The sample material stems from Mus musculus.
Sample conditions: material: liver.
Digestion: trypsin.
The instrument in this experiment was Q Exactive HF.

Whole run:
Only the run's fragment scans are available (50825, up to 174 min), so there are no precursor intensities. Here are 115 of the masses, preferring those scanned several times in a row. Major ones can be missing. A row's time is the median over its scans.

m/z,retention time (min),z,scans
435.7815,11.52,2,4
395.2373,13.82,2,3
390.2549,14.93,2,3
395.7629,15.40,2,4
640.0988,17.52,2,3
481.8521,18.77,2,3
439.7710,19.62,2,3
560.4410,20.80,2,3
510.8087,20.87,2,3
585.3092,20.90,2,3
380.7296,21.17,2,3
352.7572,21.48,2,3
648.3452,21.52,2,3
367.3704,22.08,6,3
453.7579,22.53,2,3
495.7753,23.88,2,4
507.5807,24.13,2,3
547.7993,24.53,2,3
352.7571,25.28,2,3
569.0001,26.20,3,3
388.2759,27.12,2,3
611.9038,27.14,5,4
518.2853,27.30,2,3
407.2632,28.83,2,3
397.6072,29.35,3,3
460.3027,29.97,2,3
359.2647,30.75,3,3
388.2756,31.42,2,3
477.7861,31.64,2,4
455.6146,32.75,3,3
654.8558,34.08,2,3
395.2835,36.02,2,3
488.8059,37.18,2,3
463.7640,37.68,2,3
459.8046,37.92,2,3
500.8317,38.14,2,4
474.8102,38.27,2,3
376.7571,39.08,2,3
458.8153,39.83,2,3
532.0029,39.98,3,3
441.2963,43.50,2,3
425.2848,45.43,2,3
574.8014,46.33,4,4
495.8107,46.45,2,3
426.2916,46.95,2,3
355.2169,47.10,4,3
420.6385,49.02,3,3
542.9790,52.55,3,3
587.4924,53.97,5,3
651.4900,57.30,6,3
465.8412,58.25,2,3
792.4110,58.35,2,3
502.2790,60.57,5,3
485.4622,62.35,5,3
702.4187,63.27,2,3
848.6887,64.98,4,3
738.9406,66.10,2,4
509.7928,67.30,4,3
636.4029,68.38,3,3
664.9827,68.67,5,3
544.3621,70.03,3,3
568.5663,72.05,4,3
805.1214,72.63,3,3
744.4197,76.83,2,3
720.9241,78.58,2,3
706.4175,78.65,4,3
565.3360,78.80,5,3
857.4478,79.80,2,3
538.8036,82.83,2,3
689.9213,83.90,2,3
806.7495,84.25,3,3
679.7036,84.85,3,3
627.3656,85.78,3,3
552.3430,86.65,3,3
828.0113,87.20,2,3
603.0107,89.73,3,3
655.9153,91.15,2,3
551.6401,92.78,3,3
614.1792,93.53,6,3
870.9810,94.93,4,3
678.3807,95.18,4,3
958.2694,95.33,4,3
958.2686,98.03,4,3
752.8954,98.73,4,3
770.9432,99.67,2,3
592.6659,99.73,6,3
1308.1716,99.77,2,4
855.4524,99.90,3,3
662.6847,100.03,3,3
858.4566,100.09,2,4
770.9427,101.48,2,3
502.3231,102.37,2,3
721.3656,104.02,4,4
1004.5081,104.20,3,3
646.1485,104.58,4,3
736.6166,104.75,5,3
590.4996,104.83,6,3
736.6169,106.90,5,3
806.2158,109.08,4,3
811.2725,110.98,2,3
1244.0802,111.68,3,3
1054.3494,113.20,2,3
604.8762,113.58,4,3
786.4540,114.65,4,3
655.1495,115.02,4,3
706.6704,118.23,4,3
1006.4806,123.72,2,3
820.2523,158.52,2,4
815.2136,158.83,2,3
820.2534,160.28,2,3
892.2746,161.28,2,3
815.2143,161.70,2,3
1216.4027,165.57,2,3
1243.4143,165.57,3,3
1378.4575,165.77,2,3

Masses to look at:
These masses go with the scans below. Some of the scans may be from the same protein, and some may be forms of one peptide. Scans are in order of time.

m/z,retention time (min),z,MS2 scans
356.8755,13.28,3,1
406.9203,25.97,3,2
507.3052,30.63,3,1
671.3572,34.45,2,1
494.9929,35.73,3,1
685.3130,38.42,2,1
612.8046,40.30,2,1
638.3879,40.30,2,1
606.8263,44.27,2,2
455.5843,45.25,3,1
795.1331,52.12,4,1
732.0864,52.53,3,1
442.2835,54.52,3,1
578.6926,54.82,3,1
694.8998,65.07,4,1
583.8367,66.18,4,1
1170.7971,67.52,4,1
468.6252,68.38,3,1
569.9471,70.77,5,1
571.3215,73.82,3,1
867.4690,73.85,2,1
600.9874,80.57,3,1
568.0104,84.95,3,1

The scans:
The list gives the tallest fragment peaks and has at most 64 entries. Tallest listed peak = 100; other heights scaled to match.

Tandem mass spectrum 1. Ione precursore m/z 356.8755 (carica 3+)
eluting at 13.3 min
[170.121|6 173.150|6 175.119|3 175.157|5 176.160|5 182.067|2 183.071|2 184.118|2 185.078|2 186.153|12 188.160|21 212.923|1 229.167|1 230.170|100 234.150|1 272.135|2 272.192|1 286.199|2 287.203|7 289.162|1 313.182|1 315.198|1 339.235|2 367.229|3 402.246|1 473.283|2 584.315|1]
Sequence: [TMT6plex]-HTQALNR
Match confidence: highly likely, 90%
Alternative assignments: none close
From: Early endosome antigen 1 (Eea1, Q8BL66)
Peak annotations:
- y1+, 175.119
- y2+, 289.162
- y3+, 402.246
- y4+, 473.283
- b1+, 367.229
- b1++, 184.118
- y2-NH3+, 272.135
- y5-NH3+, 584.315
- a1+, 339.235
- whole tag, 230.170

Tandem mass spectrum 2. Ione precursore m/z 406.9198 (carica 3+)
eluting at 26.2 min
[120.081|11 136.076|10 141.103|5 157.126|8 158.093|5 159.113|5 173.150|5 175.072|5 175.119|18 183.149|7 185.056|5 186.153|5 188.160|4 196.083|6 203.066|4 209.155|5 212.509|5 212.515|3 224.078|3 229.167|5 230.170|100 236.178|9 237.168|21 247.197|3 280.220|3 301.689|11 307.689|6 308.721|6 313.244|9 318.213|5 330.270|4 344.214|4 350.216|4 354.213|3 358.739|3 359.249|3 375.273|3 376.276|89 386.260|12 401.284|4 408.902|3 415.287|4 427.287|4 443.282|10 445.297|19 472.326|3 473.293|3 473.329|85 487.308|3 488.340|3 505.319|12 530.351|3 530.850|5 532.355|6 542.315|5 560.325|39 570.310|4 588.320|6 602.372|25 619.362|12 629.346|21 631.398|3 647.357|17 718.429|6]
Sequence: SK[TMT6plex]DSVPK[TMT6plex]
Match confidence: almost certain, 98%
Alternative assignments: none close
From: Alcohol dehydrogenase 1 (Adh1, P00329) (or a close relative)
Peak annotations:
- y1+, 376.276
- y2+, 473.329
- y2++, 237.168
- b2+, 445.297
- b3+, 560.325
- b4+, 647.357
- y1-NH3+, 359.249
- b2-H2O+, 427.287
- b3-H2O+, 542.315
- b4-H2O+, 629.346
- a4+, 619.362
- int. DS-CO, 175.072
- int. DS-H2O, 185.056
- int. DS, 203.066
- int. K[TMT6plex]D, 473.293
- whole tag, 230.170

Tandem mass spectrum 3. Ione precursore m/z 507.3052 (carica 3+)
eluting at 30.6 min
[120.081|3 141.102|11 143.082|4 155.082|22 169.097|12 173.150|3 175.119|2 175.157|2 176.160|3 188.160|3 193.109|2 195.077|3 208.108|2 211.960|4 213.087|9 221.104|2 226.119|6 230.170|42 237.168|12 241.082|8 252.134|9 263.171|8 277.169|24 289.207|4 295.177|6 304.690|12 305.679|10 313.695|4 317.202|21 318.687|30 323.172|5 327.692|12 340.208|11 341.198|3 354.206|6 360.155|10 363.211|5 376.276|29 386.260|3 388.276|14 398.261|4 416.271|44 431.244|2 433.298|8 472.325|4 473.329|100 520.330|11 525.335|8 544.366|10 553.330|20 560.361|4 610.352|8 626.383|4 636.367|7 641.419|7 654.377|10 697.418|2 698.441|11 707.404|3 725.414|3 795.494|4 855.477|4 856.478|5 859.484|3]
Sequence: [TMT6plex]-SVHTAPGPAPK[TMT6plex]
Match confidence: almost certain, 99%
Alternative assignments: none close
From: Cordon-bleu protein-like 1 (Cobll1, Q3UMF0)
Peak annotations:
- y1+, 376.276
- y2+, 473.329
- y2++, 237.168
- y3+, 544.366
- y4+, 641.419
- y5+, 698.441
- y6+, 795.494
- b1+, 317.202
- b2+, 416.271
- b3+, 553.330
- b3++, 277.169
- b4+, 654.377
- b4++, 327.692
- b5+, 725.414
- b5++, 363.211
- b2-H2O+, 398.261
- b4-H2O+, 636.367
- b4-H2O++, 318.687
- b5-H2O+, 707.404
- b5-H2O++, 354.206
- b7-H2O++, 431.244
- a1+, 289.207
- a2+, 388.276
- a3+, 525.335
- a4+, 626.383
- a5+, 697.418
- int. AP-CO, 141.102
- int. PG, 155.082
- int. AP, 169.097
- int. APG, 226.119
- int. PGP, 252.134
- int. APGP, 323.172
- whole tag, 230.170

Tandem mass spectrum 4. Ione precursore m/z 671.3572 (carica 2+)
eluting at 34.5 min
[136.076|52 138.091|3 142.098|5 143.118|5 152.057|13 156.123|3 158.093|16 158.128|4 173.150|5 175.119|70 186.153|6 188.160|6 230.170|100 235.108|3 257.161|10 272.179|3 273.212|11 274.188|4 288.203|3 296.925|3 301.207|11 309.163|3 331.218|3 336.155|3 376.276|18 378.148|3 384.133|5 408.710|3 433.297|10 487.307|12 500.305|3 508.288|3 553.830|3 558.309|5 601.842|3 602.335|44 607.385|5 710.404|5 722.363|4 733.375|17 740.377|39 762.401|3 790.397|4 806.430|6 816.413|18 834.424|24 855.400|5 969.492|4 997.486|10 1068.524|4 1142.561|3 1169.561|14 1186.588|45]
Sequence: K[TMT6plex]EDMTYAVR
Match confidence: more likely than not, 65%
Alternative assignments: [TMT6plex]-KEDMTYAVR [less likely, 25%]
From: Serine/arginine-rich splicing factor 1 (Srsf1, Q6PDM2)
Peak annotations (first sequence):
- y1+, 175.119
- y2+, 274.188
- y4+, 508.288
- y6+, 740.377
- y7+, 855.400
- b2+, 487.307
- b3+, 602.335
- b4+, 733.375
- b5+, 834.424
- b6+, 997.486
- b7+, 1068.524
- y1-NH3+, 158.093
- y2-NH3+, 257.161
- y6-H2O+, 722.363
- b5-H2O+, 816.413
- b5-H2O++, 408.710
- a5+, 806.430
- a6+, 969.492
- int. YA, 235.108
- int. TYA, 336.155
- immonium Y, 136.076
- whole tag, 230.170

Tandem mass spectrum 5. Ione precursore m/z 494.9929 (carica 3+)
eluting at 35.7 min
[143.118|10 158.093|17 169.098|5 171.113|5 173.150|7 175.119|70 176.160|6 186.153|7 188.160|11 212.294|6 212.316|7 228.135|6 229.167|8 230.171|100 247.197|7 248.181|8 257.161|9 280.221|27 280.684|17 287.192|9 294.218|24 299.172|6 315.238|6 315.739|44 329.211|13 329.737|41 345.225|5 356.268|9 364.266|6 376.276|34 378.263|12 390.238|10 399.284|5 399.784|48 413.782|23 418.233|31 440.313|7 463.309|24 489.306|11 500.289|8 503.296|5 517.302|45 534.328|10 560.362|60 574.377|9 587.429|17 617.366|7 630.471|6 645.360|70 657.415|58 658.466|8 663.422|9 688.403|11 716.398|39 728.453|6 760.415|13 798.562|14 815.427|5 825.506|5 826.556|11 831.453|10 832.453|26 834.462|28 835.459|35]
Sequence: [TMT6plex]-K[TMT6plex]APAPPSK[TMT6plex]
Match confidence: almost certain, 99%
Alternative assignments: none close
From: Cordon-bleu protein-like 1 (Cobll1, Q3UMF0)
Peak annotations:
- y1+, 376.276
- y2+, 463.309
- y3+, 560.362
- y3++, 280.684
- y4+, 657.415
- y4++, 329.211
- y5+, 728.453
- y6+, 825.506
- b1+, 587.429
- b1++, 294.218
- b2+, 658.466
- b2++, 329.737
- b3++, 378.263
- b4+, 826.556
- b4++, 413.782
- a2+, 630.471
- a4+, 798.562
- whole tag, 230.171
Looks chimeric with: [TMT6plex]-GMVQAVR (2+), giving y1+ 175.119, y3+ 345.225, b2+ 418.233, b3+ 517.302, b4+ 645.360, b5+ 716.398

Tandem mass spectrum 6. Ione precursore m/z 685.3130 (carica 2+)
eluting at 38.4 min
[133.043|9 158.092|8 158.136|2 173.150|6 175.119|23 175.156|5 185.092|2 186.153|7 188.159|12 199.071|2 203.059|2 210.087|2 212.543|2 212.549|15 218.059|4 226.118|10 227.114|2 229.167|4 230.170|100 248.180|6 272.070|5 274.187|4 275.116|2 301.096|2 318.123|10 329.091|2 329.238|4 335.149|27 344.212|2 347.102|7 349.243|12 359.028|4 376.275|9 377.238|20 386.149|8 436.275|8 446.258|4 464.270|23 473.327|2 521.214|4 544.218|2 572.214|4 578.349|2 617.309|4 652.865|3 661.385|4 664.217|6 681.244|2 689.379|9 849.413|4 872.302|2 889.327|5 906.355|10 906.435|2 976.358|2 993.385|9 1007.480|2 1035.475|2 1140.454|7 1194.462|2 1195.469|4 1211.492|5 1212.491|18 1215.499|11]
Sequence: [TMT6plex]-FSPQC[Carbamidomethyl]GEC[Carbamidomethyl]R
Match confidence: almost certain, 99%
Alternative assignments: none close
From: Alcohol dehydrogenase 1 (Adh1, P00329)
Peak annotations:
- y1+, 175.119
- y2+, 335.149
- y4+, 521.214
- y5+, 681.244
- y7+, 906.355
- y8+, 993.385
- b1+, 377.238
- b2+, 464.270
- b4+, 689.379
- b5+, 849.413
- b6+, 906.435
- b7+, 1035.475
- y1-NH3+, 158.092
- y2-NH3+, 318.123
- y5-NH3+, 664.217
- y7-NH3+, 889.327
- y8-NH3+, 976.358
- b2-H2O+, 446.258
- a1+, 349.243
- a2+, 436.275
- a4+, 661.385
- a7+, 1007.480
- int. C[Carbamidomethyl]GE-H2O, 329.091
- int. C[Carbamidomethyl]GE, 347.102
- int. PQC[Carbamidomethyl], 386.149
- int. PQC[Carbamidomethyl]GE, 572.214
- immonium C(cam), 133.043
- whole tag, 230.170

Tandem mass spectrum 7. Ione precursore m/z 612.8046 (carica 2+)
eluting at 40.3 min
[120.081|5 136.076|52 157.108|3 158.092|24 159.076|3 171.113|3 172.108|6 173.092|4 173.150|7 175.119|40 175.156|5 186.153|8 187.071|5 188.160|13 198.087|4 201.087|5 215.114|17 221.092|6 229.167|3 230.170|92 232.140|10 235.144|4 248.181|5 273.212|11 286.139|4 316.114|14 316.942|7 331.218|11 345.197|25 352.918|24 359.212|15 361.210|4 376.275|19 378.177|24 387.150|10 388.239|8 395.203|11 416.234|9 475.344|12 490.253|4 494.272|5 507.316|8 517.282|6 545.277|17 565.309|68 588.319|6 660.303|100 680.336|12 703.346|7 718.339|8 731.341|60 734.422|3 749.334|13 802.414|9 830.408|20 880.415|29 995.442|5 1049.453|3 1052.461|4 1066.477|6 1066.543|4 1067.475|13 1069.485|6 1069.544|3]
Sequence: [TMT6plex]-DAEDAVYGR
Match confidence: almost certain, 99%
Alternative assignments: none close
From: Serine/arginine-rich splicing factor 1 (Srsf1, Q6PDM2)
Peak annotations:
- y1+, 175.119
- y2+, 232.140
- y3+, 395.203
- y4+, 494.272
- y5+, 565.309
- y6+, 680.336
- y8+, 880.415
- b1+, 345.197
- b2+, 416.234
- b3+, 545.277
- b4+, 660.303
- b5+, 731.341
- b6+, 830.408
- y1-H2O+, 157.108
- y1-NH3+, 158.092
- y2-NH3+, 215.114
- y3-NH3+, 378.177
- a2+, 388.239
- a3+, 517.282
- a5+, 703.346
- a6+, 802.414
- int. DA-CO, 159.076
- int. AV, 171.113
- int. AE-CO, 173.092
- int. DA, 187.071
- int. AE, 201.087
- int. YG, 221.092
- int. DAV, 286.139
- int. AED, 316.114
- int. AEDA, 387.150
- immonium Y, 136.076
- whole tag, 230.170

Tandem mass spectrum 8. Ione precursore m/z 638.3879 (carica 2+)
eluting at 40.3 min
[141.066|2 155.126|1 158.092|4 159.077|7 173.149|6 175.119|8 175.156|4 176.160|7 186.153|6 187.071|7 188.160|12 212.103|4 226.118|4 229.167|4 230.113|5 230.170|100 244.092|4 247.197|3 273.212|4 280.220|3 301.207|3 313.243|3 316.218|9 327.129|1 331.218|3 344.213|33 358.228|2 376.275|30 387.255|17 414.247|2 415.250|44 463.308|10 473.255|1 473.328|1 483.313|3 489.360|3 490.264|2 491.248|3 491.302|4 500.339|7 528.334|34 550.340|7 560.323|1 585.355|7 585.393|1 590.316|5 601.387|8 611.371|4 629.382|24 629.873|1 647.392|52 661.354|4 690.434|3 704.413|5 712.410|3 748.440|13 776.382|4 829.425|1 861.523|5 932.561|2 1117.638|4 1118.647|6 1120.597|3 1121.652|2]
Sequence: [TMT6plex]-NALTPSSK[TMT6plex]
Match confidence: almost certain, 99%
Alternative assignments: none close
From: Early endosome antigen 1 (Eea1, Q8BL66)
Peak annotations:
- y1+, 376.275
- y2+, 463.308
- y3+, 550.340
- y4+, 647.392
- y5+, 748.440
- y6+, 861.523
- y7+, 932.561
- b1+, 344.213
- b2+, 415.250
- b3+, 528.334
- b4+, 629.382
- b4-H2O+, 611.371
- a1+, 316.218
- a2+, 387.255
- a3+, 500.339
- a4+, 601.387
- precursor-NH3++, 629.873
- whole tag, 230.170

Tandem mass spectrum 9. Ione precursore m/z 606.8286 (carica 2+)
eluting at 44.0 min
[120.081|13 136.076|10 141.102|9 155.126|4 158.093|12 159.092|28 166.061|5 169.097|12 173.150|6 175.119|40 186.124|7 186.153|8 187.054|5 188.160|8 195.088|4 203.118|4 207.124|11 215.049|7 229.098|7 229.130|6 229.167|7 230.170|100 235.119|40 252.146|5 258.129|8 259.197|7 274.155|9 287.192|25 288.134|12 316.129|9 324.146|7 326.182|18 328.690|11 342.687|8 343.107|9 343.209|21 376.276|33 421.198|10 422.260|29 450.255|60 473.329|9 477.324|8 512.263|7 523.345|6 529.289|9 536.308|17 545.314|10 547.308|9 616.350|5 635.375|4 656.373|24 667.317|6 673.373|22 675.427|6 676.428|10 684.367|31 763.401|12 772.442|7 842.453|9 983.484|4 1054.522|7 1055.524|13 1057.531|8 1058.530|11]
Sequence: [TMT6plex]-GYPHWPAR
Match confidence: almost certain, 99%
Alternative assignments: none close
From: Hepatoma-derived growth factor (Hdgf, P51859) (or a close relative)
Peak annotations:
- y1+, 175.119
- y3+, 343.209
- y4+, 529.289
- y6+, 763.401
- b1+, 287.192
- b2+, 450.255
- b3+, 547.308
- b4+, 684.367
- b4++, 342.687
- y1-NH3+, 158.093
- y2-NH3+, 229.130
- y3-NH3+, 326.182
- y4-NH3+, 512.263
- a1+, 259.197
- a2+, 422.260
- a4+, 656.373
- int. PHW, 421.198
- immonium Y, 136.076
- immonium W, 159.092
- whole tag, 230.170

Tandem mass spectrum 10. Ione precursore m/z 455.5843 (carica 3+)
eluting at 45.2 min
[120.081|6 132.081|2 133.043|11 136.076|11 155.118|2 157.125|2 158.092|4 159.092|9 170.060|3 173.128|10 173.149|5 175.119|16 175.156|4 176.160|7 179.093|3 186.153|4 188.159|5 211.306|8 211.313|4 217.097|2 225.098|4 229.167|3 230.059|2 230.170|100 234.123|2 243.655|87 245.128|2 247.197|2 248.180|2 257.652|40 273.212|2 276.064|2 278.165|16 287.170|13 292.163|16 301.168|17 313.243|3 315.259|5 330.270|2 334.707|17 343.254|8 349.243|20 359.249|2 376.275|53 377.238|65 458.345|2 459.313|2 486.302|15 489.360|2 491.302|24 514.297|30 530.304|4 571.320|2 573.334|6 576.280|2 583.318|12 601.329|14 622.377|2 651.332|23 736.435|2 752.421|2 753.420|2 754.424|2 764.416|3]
Sequence: [TMT6plex]-FHSLC[Carbamidomethyl]DK[TMT6plex]
Match confidence: almost certain, 99%
Alternative assignments: none close
From: Thioredoxin (Txn, P10639)
Peak annotations:
- y1+, 376.275
- y2+, 491.302
- y3+, 651.332
- y4+, 764.416
- b1+, 377.238
- b2+, 514.297
- b2++, 257.652
- b3+, 601.329
- b3++, 301.168
- y1-NH3+, 359.249
- b3-H2O+, 583.318
- b3-H2O++, 292.163
- a1+, 349.243
- a2+, 486.302
- a3+, 573.334
- int. HS, 225.098
- int. C[Carbamidomethyl]D, 276.064
- immonium F, 120.081
- immonium C(cam), 133.043
- whole tag, 230.170

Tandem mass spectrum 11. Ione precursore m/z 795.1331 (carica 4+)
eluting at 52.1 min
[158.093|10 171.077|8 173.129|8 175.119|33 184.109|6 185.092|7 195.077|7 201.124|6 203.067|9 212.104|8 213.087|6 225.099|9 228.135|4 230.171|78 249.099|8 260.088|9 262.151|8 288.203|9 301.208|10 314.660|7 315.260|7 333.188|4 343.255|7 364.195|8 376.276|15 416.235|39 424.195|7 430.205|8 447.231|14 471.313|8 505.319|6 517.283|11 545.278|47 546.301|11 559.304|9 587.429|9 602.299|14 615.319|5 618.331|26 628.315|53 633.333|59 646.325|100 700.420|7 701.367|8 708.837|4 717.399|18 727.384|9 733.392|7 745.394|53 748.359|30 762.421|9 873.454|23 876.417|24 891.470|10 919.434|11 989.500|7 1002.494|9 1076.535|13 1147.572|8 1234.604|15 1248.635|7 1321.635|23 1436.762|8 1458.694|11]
Sequence: [TMT6plex]-ADETVQTSDGSISAQHSSASLQDSVNASR
Match confidence: almost certain, 99%
Alternative assignments: none close
From: Cordon-bleu protein-like 1 (Cobll1, Q3UMF0)
Peak annotations:
- y1+, 175.119
- y2+, 262.151
- y3+, 333.188
- y4+, 447.231
- y5+, 546.301
- y6+, 633.333
- y7+, 748.359
- y8+, 876.417
- y9+, 989.500
- y10+, 1076.535
- y11+, 1147.572
- y12+, 1234.604
- y13+, 1321.635
- y14+, 1458.694
- b1+, 301.208
- b2+, 416.235
- b3+, 545.278
- b4+, 646.325
- b5+, 745.394
- b6+, 873.454
- y1-NH3+, 158.093
- y4-NH3+, 430.205
- y6-H2O+, 615.319
- b4-H2O+, 628.315
- b5-H2O+, 727.384
- a3+, 517.283
- a4+, 618.331
- a5+, 717.399
- int. TV-CO, 173.129
- int. TV, 201.124
- int. SD, 203.067
- int. HS, 225.099
- int. VQ, 228.135
- int. SDG, 260.088
- int. SAQH, 424.195
- whole tag, 230.171

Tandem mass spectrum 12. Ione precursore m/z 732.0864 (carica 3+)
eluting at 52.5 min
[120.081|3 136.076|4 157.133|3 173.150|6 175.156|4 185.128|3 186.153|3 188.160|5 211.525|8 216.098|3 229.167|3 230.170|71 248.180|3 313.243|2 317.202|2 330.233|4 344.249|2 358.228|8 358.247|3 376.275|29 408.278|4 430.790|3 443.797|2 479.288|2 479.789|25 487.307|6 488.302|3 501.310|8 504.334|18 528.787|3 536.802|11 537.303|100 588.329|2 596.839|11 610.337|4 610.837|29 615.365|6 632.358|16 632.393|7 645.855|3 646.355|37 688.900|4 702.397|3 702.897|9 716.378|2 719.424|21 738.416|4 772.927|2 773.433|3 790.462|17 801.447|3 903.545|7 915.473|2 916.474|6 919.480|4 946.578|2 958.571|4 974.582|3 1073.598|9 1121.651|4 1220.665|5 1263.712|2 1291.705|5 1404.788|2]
Sequence: [TMT6plex]-QK[TMT6plex]QDDFALASQQK[TMT6plex]
Match confidence: almost certain, 99%
Alternative assignments: none close
From: 3-ketoacyl-CoA thiolase A, peroxisomal (Acaa1a, Q921H8)
Peak annotations:
- y1+, 376.275
- y2+, 504.334
- y3+, 632.393
- y4+, 719.424
- y5+, 790.462
- y6+, 903.545
- y7+, 974.582
- y8+, 1121.651
- b1+, 358.228
- b2++, 358.247
- b4+, 958.571
- b4++, 479.789
- b5+, 1073.598
- b5++, 537.303
- b6+, 1220.665
- b6++, 610.837
- b7+, 1291.705
- b7++, 646.355
- b8+, 1404.788
- b8++, 702.897
- b9++, 738.416
- y2-NH3+, 487.307
- y3-NH3+, 615.365
- y4-NH3+, 702.397
- y5-NH3+, 773.433
- b5-NH3++, 528.787
- b10-H2O++, 772.927
- a1+, 330.233
- a7+, 1263.712
- int. AL-CO, 157.133
- int. AL, 185.128
- int. SQ, 216.098
- int. K[TMT6plex]QDD, 716.378
- immonium F, 120.081
- whole tag, 230.170

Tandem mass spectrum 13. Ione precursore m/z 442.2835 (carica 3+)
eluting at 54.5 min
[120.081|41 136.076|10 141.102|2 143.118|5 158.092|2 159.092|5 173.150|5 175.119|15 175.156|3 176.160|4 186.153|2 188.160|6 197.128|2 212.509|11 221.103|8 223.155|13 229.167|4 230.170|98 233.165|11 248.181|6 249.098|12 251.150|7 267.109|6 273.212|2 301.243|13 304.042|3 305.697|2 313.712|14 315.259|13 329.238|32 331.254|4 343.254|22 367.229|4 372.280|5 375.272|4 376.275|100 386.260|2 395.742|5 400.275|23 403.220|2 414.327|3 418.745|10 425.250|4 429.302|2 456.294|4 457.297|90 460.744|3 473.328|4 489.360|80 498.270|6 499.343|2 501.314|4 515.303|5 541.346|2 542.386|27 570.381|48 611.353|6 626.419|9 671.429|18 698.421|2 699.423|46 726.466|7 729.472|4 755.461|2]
Sequence: [TMT6plex]-VAGLEHLK[TMT6plex]
Match confidence: almost certain, 99%
Alternative assignments: none close
From: Golgb1 protein (Golgb1, B2RWW2)
Peak annotations:
- y1+, 376.275
- y2+, 489.360
- y3+, 626.419
- y3++, 313.712
- y4+, 755.461
- b1+, 329.238
- b2+, 400.275
- b3+, 457.297
- b4+, 570.381
- b5+, 699.423
- b6++, 418.745
- a1+, 301.243
- a2+, 372.280
- a3+, 429.302
- a4+, 542.386
- a5+, 671.429
- int. HL-CO, 223.155
- int. EH-H2O, 249.098
- int. HL, 251.150
- int. EH, 267.109
- whole tag, 230.170

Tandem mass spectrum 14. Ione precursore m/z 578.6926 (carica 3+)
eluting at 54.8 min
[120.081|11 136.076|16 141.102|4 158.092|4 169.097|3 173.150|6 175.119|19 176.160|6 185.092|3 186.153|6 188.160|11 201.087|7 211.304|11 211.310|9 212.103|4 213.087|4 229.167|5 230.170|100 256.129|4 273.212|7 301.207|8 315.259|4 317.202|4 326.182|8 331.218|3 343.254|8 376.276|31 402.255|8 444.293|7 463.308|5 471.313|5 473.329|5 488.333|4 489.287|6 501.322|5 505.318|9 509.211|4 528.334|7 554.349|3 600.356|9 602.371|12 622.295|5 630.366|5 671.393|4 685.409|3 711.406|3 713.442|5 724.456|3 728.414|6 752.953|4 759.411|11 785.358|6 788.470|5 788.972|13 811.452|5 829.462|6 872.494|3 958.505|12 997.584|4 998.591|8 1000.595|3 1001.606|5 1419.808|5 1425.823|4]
Sequence: [TMT6plex]-ATVEELK[TMT6plex]EK[TMT6plex]
Match confidence: almost certain, 99%
Alternative assignments: none close
From: Luc7-like protein 3 (Luc7l3, Q5SUF2)
Peak annotations:
- y1+, 376.276
- y2+, 505.318
- y4++, 488.333
- b1+, 301.207
- b2+, 402.255
- b3+, 501.322
- b4+, 630.366
- b5+, 759.411
- b6+, 872.494
- b8-NH3++, 671.393
- a1+, 273.212
- a3+, 473.329
- a4+, 602.371
- whole tag, 230.170

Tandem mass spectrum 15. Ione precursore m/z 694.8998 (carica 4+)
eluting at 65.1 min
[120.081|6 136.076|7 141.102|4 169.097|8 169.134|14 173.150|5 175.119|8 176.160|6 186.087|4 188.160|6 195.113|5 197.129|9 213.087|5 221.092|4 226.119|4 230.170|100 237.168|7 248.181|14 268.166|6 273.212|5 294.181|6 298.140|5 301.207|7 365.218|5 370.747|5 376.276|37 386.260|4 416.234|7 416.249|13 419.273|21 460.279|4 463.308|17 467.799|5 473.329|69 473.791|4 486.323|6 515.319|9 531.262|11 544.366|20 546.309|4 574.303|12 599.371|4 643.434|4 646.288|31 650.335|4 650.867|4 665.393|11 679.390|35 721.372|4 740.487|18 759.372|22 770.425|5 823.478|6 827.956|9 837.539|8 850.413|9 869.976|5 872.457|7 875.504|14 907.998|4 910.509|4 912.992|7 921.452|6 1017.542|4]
Sequence: [TMT6plex]-ADDDIIQK[TMT6plex]PAETSPPPVAPK[TMT6plex]
Match confidence: almost certain, 99%
Alternative assignments: none close
From: Cordon-bleu protein-like 1 (Cobll1, Q3UMF0)
Peak annotations:
- y1+, 376.276
- y2+, 473.329
- y2++, 237.168
- y3+, 544.366
- y4+, 643.434
- y5+, 740.487
- y5++, 370.747
- y6+, 837.539
- y6++, 419.273
- y7++, 467.799
- b1+, 301.207
- b2+, 416.234
- b3+, 531.262
- b4+, 646.288
- b5+, 759.372
- b6+, 872.457
- b8++, 679.390
- b11++, 827.956
- b13-H2O++, 912.992
- a1+, 273.212
- int. PA-CO, 141.102
- int. PA, 169.097
- int. PV-CO, 169.134
- int. PP, 195.113
- int. PV, 197.129
- int. PVA, 268.166
- int. PPV, 294.181
- int. PAE, 298.140
- int. PPVA, 365.218
- int. QK[TMT6plex], 486.323
- whole tag, 230.170

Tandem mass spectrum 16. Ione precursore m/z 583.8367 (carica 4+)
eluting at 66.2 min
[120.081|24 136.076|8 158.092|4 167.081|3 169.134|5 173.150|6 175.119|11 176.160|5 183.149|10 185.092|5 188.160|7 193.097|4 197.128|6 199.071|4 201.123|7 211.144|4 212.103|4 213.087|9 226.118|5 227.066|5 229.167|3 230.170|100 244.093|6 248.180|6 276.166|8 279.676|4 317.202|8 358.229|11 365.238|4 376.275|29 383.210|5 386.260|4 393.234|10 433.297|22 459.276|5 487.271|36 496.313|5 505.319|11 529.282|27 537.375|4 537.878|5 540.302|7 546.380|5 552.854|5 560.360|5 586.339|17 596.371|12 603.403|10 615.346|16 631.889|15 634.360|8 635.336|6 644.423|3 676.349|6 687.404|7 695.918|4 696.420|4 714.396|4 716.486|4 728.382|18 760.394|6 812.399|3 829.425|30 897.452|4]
Sequence: [TMT6plex]-QEVQDLQASLK[TMT6plex]EEK[TMT6plex]
Match confidence: almost certain, 99%
Alternative assignments: none close
From: Early endosome antigen 1 (Eea1, Q8BL66)
Peak annotations:
- y1+, 376.275
- y2+, 505.319
- y3+, 634.360
- y4++, 496.313
- y5++, 552.854
- y6++, 596.371
- y7++, 631.889
- y8++, 695.918
- b1+, 358.229
- b2+, 487.271
- b3+, 586.339
- b4+, 714.396
- b5+, 829.425
- y8-NH3++, 687.404
- b5-NH3+, 812.399
- a2+, 459.276
- whole tag, 230.170
- y8++ isotope, 696.420

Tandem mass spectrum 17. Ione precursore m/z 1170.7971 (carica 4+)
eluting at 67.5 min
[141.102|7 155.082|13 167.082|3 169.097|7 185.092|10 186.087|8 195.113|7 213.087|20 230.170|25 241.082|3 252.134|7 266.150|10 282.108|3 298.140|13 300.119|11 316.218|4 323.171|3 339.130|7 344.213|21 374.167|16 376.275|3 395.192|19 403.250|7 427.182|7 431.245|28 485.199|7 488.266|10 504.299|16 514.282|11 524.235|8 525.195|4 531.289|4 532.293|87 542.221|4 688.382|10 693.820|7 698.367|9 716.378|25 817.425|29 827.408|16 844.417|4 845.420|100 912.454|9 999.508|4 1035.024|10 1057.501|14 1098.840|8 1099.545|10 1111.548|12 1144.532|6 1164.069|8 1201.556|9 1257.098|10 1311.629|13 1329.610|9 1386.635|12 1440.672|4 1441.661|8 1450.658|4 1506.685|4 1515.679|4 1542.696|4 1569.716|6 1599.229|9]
Sequence: [TMT6plex]-NSTPSEPDSGQGPPAEEEEGEEEAAK[TMT6plex]EEAEAQGVRDHESL
Match confidence: highly likely, 90%
Alternative assignments: none close
From: Hepatoma-derived growth factor (Hdgf, P51859)
Peak annotations:
- y8+, 912.454
- y10+, 1111.548
- y12+, 1311.629
- y13+, 1440.672
- y14+, 1569.716
- y16++, 999.508
- y17++, 1035.024
- y18++, 1099.545
- y19++, 1164.069
- y21++, 1257.098
- y24++, 1450.658
- y27++, 1599.229
- y28+++, 1098.840
- b1+, 344.213
- b2+, 431.245
- b3+, 532.293
- b5+, 716.378
- b6+, 845.420
- b8+, 1057.501
- b9+, 1144.532
- b10+, 1201.556
- b11+, 1329.610
- b12+, 1386.635
- y24-H2O++, 1441.661
- y25-NH3++, 1506.685
- b3-H2O+, 514.282
- b5-H2O+, 698.367
- b6-H2O+, 827.408
- a1+, 316.218
- a2+, 403.250
- a3+, 504.299
- a5+, 688.382
- a6+, 817.425
- int. PA-CO, 141.102
- int. GP, 155.082
- int. PS-H2O, 167.082
- int. PA, 169.097
- int. PS, 185.092
- int. GQ, 186.087
- int. PP, 195.113
- int. PD, 213.087
- int. GPP, 252.134
- int. PPA, 266.150
- int. PDS-H2O, 282.108
- int. PAE, 298.140
- int. PDS, 300.119
- int. GPPA, 323.171
- int. PPAE, 395.192
- int. PAEE, 427.182
- int. PDSGQ, 485.199
- int. PPAEE, 524.235
- int. PDSGQG, 542.221
- whole tag, 230.170

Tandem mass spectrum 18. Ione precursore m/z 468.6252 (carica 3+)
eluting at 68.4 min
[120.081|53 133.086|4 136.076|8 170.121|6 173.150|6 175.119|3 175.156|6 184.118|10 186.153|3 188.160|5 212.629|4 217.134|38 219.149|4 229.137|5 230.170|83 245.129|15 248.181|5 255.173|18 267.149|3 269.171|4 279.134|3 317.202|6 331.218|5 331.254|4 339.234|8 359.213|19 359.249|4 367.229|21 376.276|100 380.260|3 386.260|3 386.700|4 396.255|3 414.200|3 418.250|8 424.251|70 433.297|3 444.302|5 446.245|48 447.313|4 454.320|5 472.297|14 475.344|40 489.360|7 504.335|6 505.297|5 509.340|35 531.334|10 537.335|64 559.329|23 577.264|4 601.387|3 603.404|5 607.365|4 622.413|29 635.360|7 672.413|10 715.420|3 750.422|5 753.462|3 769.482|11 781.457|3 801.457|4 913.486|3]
Sequence: [TMT6plex]-SEILENIK[TMT6plex]
Match confidence: highly likely, 90%
Alternative assignments: none close
From: Early endosome antigen 1 (Eea1, Q8BL66)
Peak annotations:
- y1+, 376.276
- y2+, 489.360
- y3+, 603.404
- b1+, 317.202
- b2+, 446.245
- b3+, 559.329
- b4+, 672.413
- b5+, 801.457
- y1-NH3+, 359.249
- y4-NH3+, 715.420
- a2+, 418.250
- a3+, 531.334
- whole tag, 230.170
Looks chimeric with: [TMT6plex]-HGIPFFVK[TMT6plex] (3+), giving b2+ 424.251, y2+ 475.344, b3+ 537.335, y3+ 622.413, y4+ 769.482, b5+ 781.457

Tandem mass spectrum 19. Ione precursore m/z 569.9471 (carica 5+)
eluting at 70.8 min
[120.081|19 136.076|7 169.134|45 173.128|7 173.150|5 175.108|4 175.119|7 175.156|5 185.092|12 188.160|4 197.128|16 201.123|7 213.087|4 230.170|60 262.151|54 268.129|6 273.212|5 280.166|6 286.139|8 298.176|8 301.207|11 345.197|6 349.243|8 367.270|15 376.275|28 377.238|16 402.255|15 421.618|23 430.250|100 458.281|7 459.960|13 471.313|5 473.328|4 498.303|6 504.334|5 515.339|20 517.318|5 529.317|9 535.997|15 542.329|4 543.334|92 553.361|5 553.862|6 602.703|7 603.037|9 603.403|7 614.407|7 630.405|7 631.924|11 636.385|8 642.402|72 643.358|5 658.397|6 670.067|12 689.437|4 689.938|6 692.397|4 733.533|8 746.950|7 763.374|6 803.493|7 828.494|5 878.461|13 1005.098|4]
Sequence: [TMT6plex]-AEIVPVTTTVLDDK[TMT6plex]GDK[TMT6plex]K[TMT6plex]
Match confidence: almost certain, 99%
Alternative assignments: none close
From: 3-ketoacyl-CoA thiolase A, peroxisomal (Acaa1a, Q921H8)
Peak annotations:
- y1+, 376.275
- y2+, 733.533
- y2++, 367.270
- y5++, 631.924
- y5+++, 421.618
- y6++, 689.437
- y6+++, 459.960
- y7++, 746.950
- y7+++, 498.303
- y8++, 803.493
- y8+++, 535.997
- y10+++, 602.703
- y11+++, 636.385
- y12+++, 670.067
- b1+, 301.207
- b2+, 430.250
- b3+, 543.334
- b4+, 642.402
- a1+, 273.212
- a2+, 402.255
- a3+, 515.339
- a4+, 614.407
- int. VP-CO, 169.134
- int. VT-CO, 173.128
- int. VP, 197.128
- int. VT, 201.123
- int. PVT-H2O, 280.166
- int. PVT, 298.176
- whole tag, 230.170
- y10+++ isotope, 603.037
- y6++ isotope, 689.938

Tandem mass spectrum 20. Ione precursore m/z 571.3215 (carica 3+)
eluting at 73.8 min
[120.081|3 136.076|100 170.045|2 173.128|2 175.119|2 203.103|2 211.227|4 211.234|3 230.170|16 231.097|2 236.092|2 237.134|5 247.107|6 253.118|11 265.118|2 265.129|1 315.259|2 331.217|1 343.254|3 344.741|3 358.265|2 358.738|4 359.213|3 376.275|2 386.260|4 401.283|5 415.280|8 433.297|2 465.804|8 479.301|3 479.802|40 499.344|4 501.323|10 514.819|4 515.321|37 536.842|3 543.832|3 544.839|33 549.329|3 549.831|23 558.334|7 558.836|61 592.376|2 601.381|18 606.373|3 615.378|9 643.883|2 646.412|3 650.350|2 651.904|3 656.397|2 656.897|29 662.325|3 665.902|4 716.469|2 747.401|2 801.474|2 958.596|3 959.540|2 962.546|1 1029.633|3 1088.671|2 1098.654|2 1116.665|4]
Sequence: [TMT6plex]-EK[TMT6plex]LEASITEYA
Match confidence: almost certain, 99%
Alternative assignments: none close
From: Thioredoxin (Txn, P10639)
Peak annotations:
- y2+, 253.118
- b1+, 359.213
- b2+, 716.469
- b2++, 358.738
- b3++, 415.280
- b4+, 958.596
- b4++, 479.802
- b5+, 1029.633
- b5++, 515.321
- b6+, 1116.665
- b6++, 558.836
- b7++, 615.378
- b8++, 665.902
- b6-H2O+, 1098.654
- b6-H2O++, 549.831
- b7-H2O++, 606.373
- b8-H2O++, 656.897
- a1+, 331.217
- a6+, 1088.671
- int. TE-CO, 203.103
- int. TE, 231.097
- immonium Y, 136.076
- whole tag, 230.170

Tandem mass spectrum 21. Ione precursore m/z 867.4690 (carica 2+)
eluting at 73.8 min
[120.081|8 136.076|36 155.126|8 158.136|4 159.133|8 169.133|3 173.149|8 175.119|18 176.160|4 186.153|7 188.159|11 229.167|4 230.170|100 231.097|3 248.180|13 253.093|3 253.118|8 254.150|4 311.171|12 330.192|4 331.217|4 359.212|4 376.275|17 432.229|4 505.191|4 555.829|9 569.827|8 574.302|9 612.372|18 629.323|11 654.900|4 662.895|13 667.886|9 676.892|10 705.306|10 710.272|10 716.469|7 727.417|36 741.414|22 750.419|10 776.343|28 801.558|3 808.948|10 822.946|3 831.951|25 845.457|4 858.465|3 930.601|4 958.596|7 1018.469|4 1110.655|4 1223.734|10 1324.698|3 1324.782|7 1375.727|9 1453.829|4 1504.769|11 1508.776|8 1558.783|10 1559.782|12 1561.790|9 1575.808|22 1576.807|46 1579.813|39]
Compared with scan 20, the neutral mass is about 21.98 Da heavier. The peaks in common include scan 20's b1+, b2+, b4+ and y2+.
Sequence: [TMT6plex]-EK[TMT6plex]LEASITEYA and a sodium ion in place of a proton (+21.982 Da), position not fixed by the fragments
Match confidence: highly likely, 90%
Alternative assignments: none close
From: Thioredoxin (Txn, P10639)
Peak annotations:
- y2+, 253.118
- y4+, 505.191
- y6+, 705.306
- y7+, 776.343
- y9+, 1018.469
- y10+, 1375.727
- b1+, 359.212
- b2+, 716.469
- b4+, 958.596
- b9++, 741.414
- b10++, 822.946
- a1+, 331.217
- a3+, 801.558
- a4+, 930.601
- precursor-H2O++, 858.465
- immonium Y, 136.076
- whole tag, 230.170

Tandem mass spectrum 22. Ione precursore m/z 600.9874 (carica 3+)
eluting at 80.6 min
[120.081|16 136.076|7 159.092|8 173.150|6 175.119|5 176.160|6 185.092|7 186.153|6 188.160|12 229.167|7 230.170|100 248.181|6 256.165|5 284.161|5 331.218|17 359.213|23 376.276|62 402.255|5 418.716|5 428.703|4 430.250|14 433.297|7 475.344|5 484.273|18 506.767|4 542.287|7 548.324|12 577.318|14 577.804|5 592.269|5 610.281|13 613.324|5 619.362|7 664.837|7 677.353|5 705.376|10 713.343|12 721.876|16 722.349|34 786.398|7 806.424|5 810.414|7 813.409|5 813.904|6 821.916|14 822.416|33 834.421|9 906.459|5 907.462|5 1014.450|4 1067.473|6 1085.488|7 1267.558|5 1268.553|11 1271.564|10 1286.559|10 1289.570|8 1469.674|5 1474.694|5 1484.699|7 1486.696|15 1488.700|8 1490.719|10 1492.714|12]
Sequence: no peptide assigned

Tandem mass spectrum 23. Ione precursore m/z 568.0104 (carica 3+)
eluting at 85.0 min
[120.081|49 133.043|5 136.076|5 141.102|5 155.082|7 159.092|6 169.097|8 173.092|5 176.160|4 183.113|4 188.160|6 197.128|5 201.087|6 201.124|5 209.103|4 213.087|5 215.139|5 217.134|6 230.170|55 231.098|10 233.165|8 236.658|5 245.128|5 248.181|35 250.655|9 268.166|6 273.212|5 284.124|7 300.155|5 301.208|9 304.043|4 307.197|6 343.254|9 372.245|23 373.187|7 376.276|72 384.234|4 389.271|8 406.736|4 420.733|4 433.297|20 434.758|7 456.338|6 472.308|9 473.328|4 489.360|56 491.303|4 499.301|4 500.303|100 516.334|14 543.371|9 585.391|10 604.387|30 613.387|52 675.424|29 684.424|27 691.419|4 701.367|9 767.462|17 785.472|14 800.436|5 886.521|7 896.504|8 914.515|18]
Sequence: [TMT6plex]-AAQLATEIADIK[TMT6plex]
Match confidence: almost certain, 99%
Alternative assignments: none close
From: Early endosome antigen 1 (Eea1, Q8BL66)
Peak annotations:
- y1+, 376.276
- y2+, 489.360
- y3+, 604.387
- y4+, 675.424
- b1+, 301.208
- b2+, 372.245
- b3+, 500.303
- b4+, 613.387
- b5+, 684.424
- b6+, 785.472
- b7+, 914.515
- b6-H2O+, 767.462
- b7-H2O+, 896.504
- a1+, 273.212
- a3+, 472.308
- a4+, 585.391
- a7+, 886.521
- int. AT-H2O, 155.082
- int. AT, 173.092
- int. TE-H2O, 213.087
- int. TE, 231.098
- int. IAD, 300.155
- whole tag, 230.170

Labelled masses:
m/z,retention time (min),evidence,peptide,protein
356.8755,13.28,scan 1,[TMT6plex]-HTQALNR,Eea1
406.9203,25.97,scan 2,SK[TMT6plex]DSVPK[TMT6plex],Adh1 (or a close relative)
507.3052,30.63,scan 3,[TMT6plex]-SVHTAPGPAPK[TMT6plex],Cobll1
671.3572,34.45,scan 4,K[TMT6plex]EDMTYAVR (site uncertain),Srsf1
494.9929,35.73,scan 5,[TMT6plex]-K[TMT6plex]APAPPSK[TMT6plex],Cobll1
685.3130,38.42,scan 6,[TMT6plex]-FSPQC[Carbamidomethyl]GEC[Carbamidomethyl]R,Adh1
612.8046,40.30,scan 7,[TMT6plex]-DAEDAVYGR,Srsf1
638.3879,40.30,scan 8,[TMT6plex]-NALTPSSK[TMT6plex],Eea1
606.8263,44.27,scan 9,[TMT6plex]-GYPHWPAR,Hdgf (or a close relative)
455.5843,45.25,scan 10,[TMT6plex]-FHSLC[Carbamidomethyl]DK[TMT6plex],Txn
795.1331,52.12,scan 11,[TMT6plex]-ADETVQTSDGSISAQHSSASLQDSVNASR,Cobll1
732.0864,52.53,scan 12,[TMT6plex]-QK[TMT6plex]QDDFALASQQK[TMT6plex],Acaa1a
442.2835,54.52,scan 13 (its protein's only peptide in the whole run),[TMT6plex]-VAGLEHLK[TMT6plex],Golgb1 (rests on one peptide)
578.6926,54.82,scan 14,[TMT6plex]-ATVEELK[TMT6plex]EK[TMT6plex],Luc7l3
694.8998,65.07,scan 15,[TMT6plex]-ADDDIIQK[TMT6plex]PAETSPPPVAPK[TMT6plex],Cobll1
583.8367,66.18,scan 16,[TMT6plex]-QEVQDLQASLK[TMT6plex]EEK[TMT6plex],Eea1
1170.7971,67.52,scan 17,[TMT6plex]-NSTPSEPDSGQGPPAEEEEGEEEAAK[TMT6plex]EEAEAQGVRDHESL,Hdgf
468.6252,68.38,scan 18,[TMT6plex]-SEILENIK[TMT6plex],Eea1
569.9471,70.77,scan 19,[TMT6plex]-AEIVPVTTTVLDDK[TMT6plex]GDK[TMT6plex]K[TMT6plex],Acaa1a
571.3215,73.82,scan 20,[TMT6plex]-EK[TMT6plex]LEASITEYA,Txn
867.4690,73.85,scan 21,"[TMT6plex]-EK[TMT6plex]LEASITEYA and a sodium ion in place of a proton (+21.982 Da), position not fixed by the fragments",Txn
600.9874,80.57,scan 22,unknown,-
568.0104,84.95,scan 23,[TMT6plex]-AAQLATEIADIK[TMT6plex],Eea1

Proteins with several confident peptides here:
- Scans 1, 8, 16, 18 and 23: 5 peptides of Early endosome antigen 1 (Eea1, Q8BL66). These scans cover residues 90-103, 165-176, 792-799, 1341-1347 and 1389-1396 of its 1411 residues.
- Scans 2 and 6: 2 peptides of Alcohol dehydrogenase 1 (Adh1, P00329). These scans cover residues 94-102 and 325-331 of its 375 residues. 1 of the peptides could also come from a close relative.
- Scans 3, 5, 11 and 15: 4 peptides of Cordon-bleu protein-like 1 (Cobll1, Q3UMF0). These scans cover residues 403-410, 711-739, 969-979 and 1016-1035 of its 1273 residues.
- Scans 4 and 7: 2 peptides of Serine/arginine-rich splicing factor 1 (Srsf1, Q6PDM2). These scans cover residues 66-74 and 165-173 of its 248 residues.
- Scans 9 and 17: 2 peptides of Hepatoma-derived growth factor (Hdgf, P51859). These scans cover residues 22-29 and 198-237 of its 237 residues. 1 of the peptides could also come from a close relative.
- Scans 10, 20 and 21: 2 peptides of Thioredoxin (Txn, P10639). These scans cover residues 42-48 and 95-105 of its 105 residues.
- Scans 12 and 19: 2 peptides of 3-ketoacyl-CoA thiolase A, peroxisomal (Acaa1a, Q921H8). These scans cover residues 197-209 and 221-238 of its 424 residues.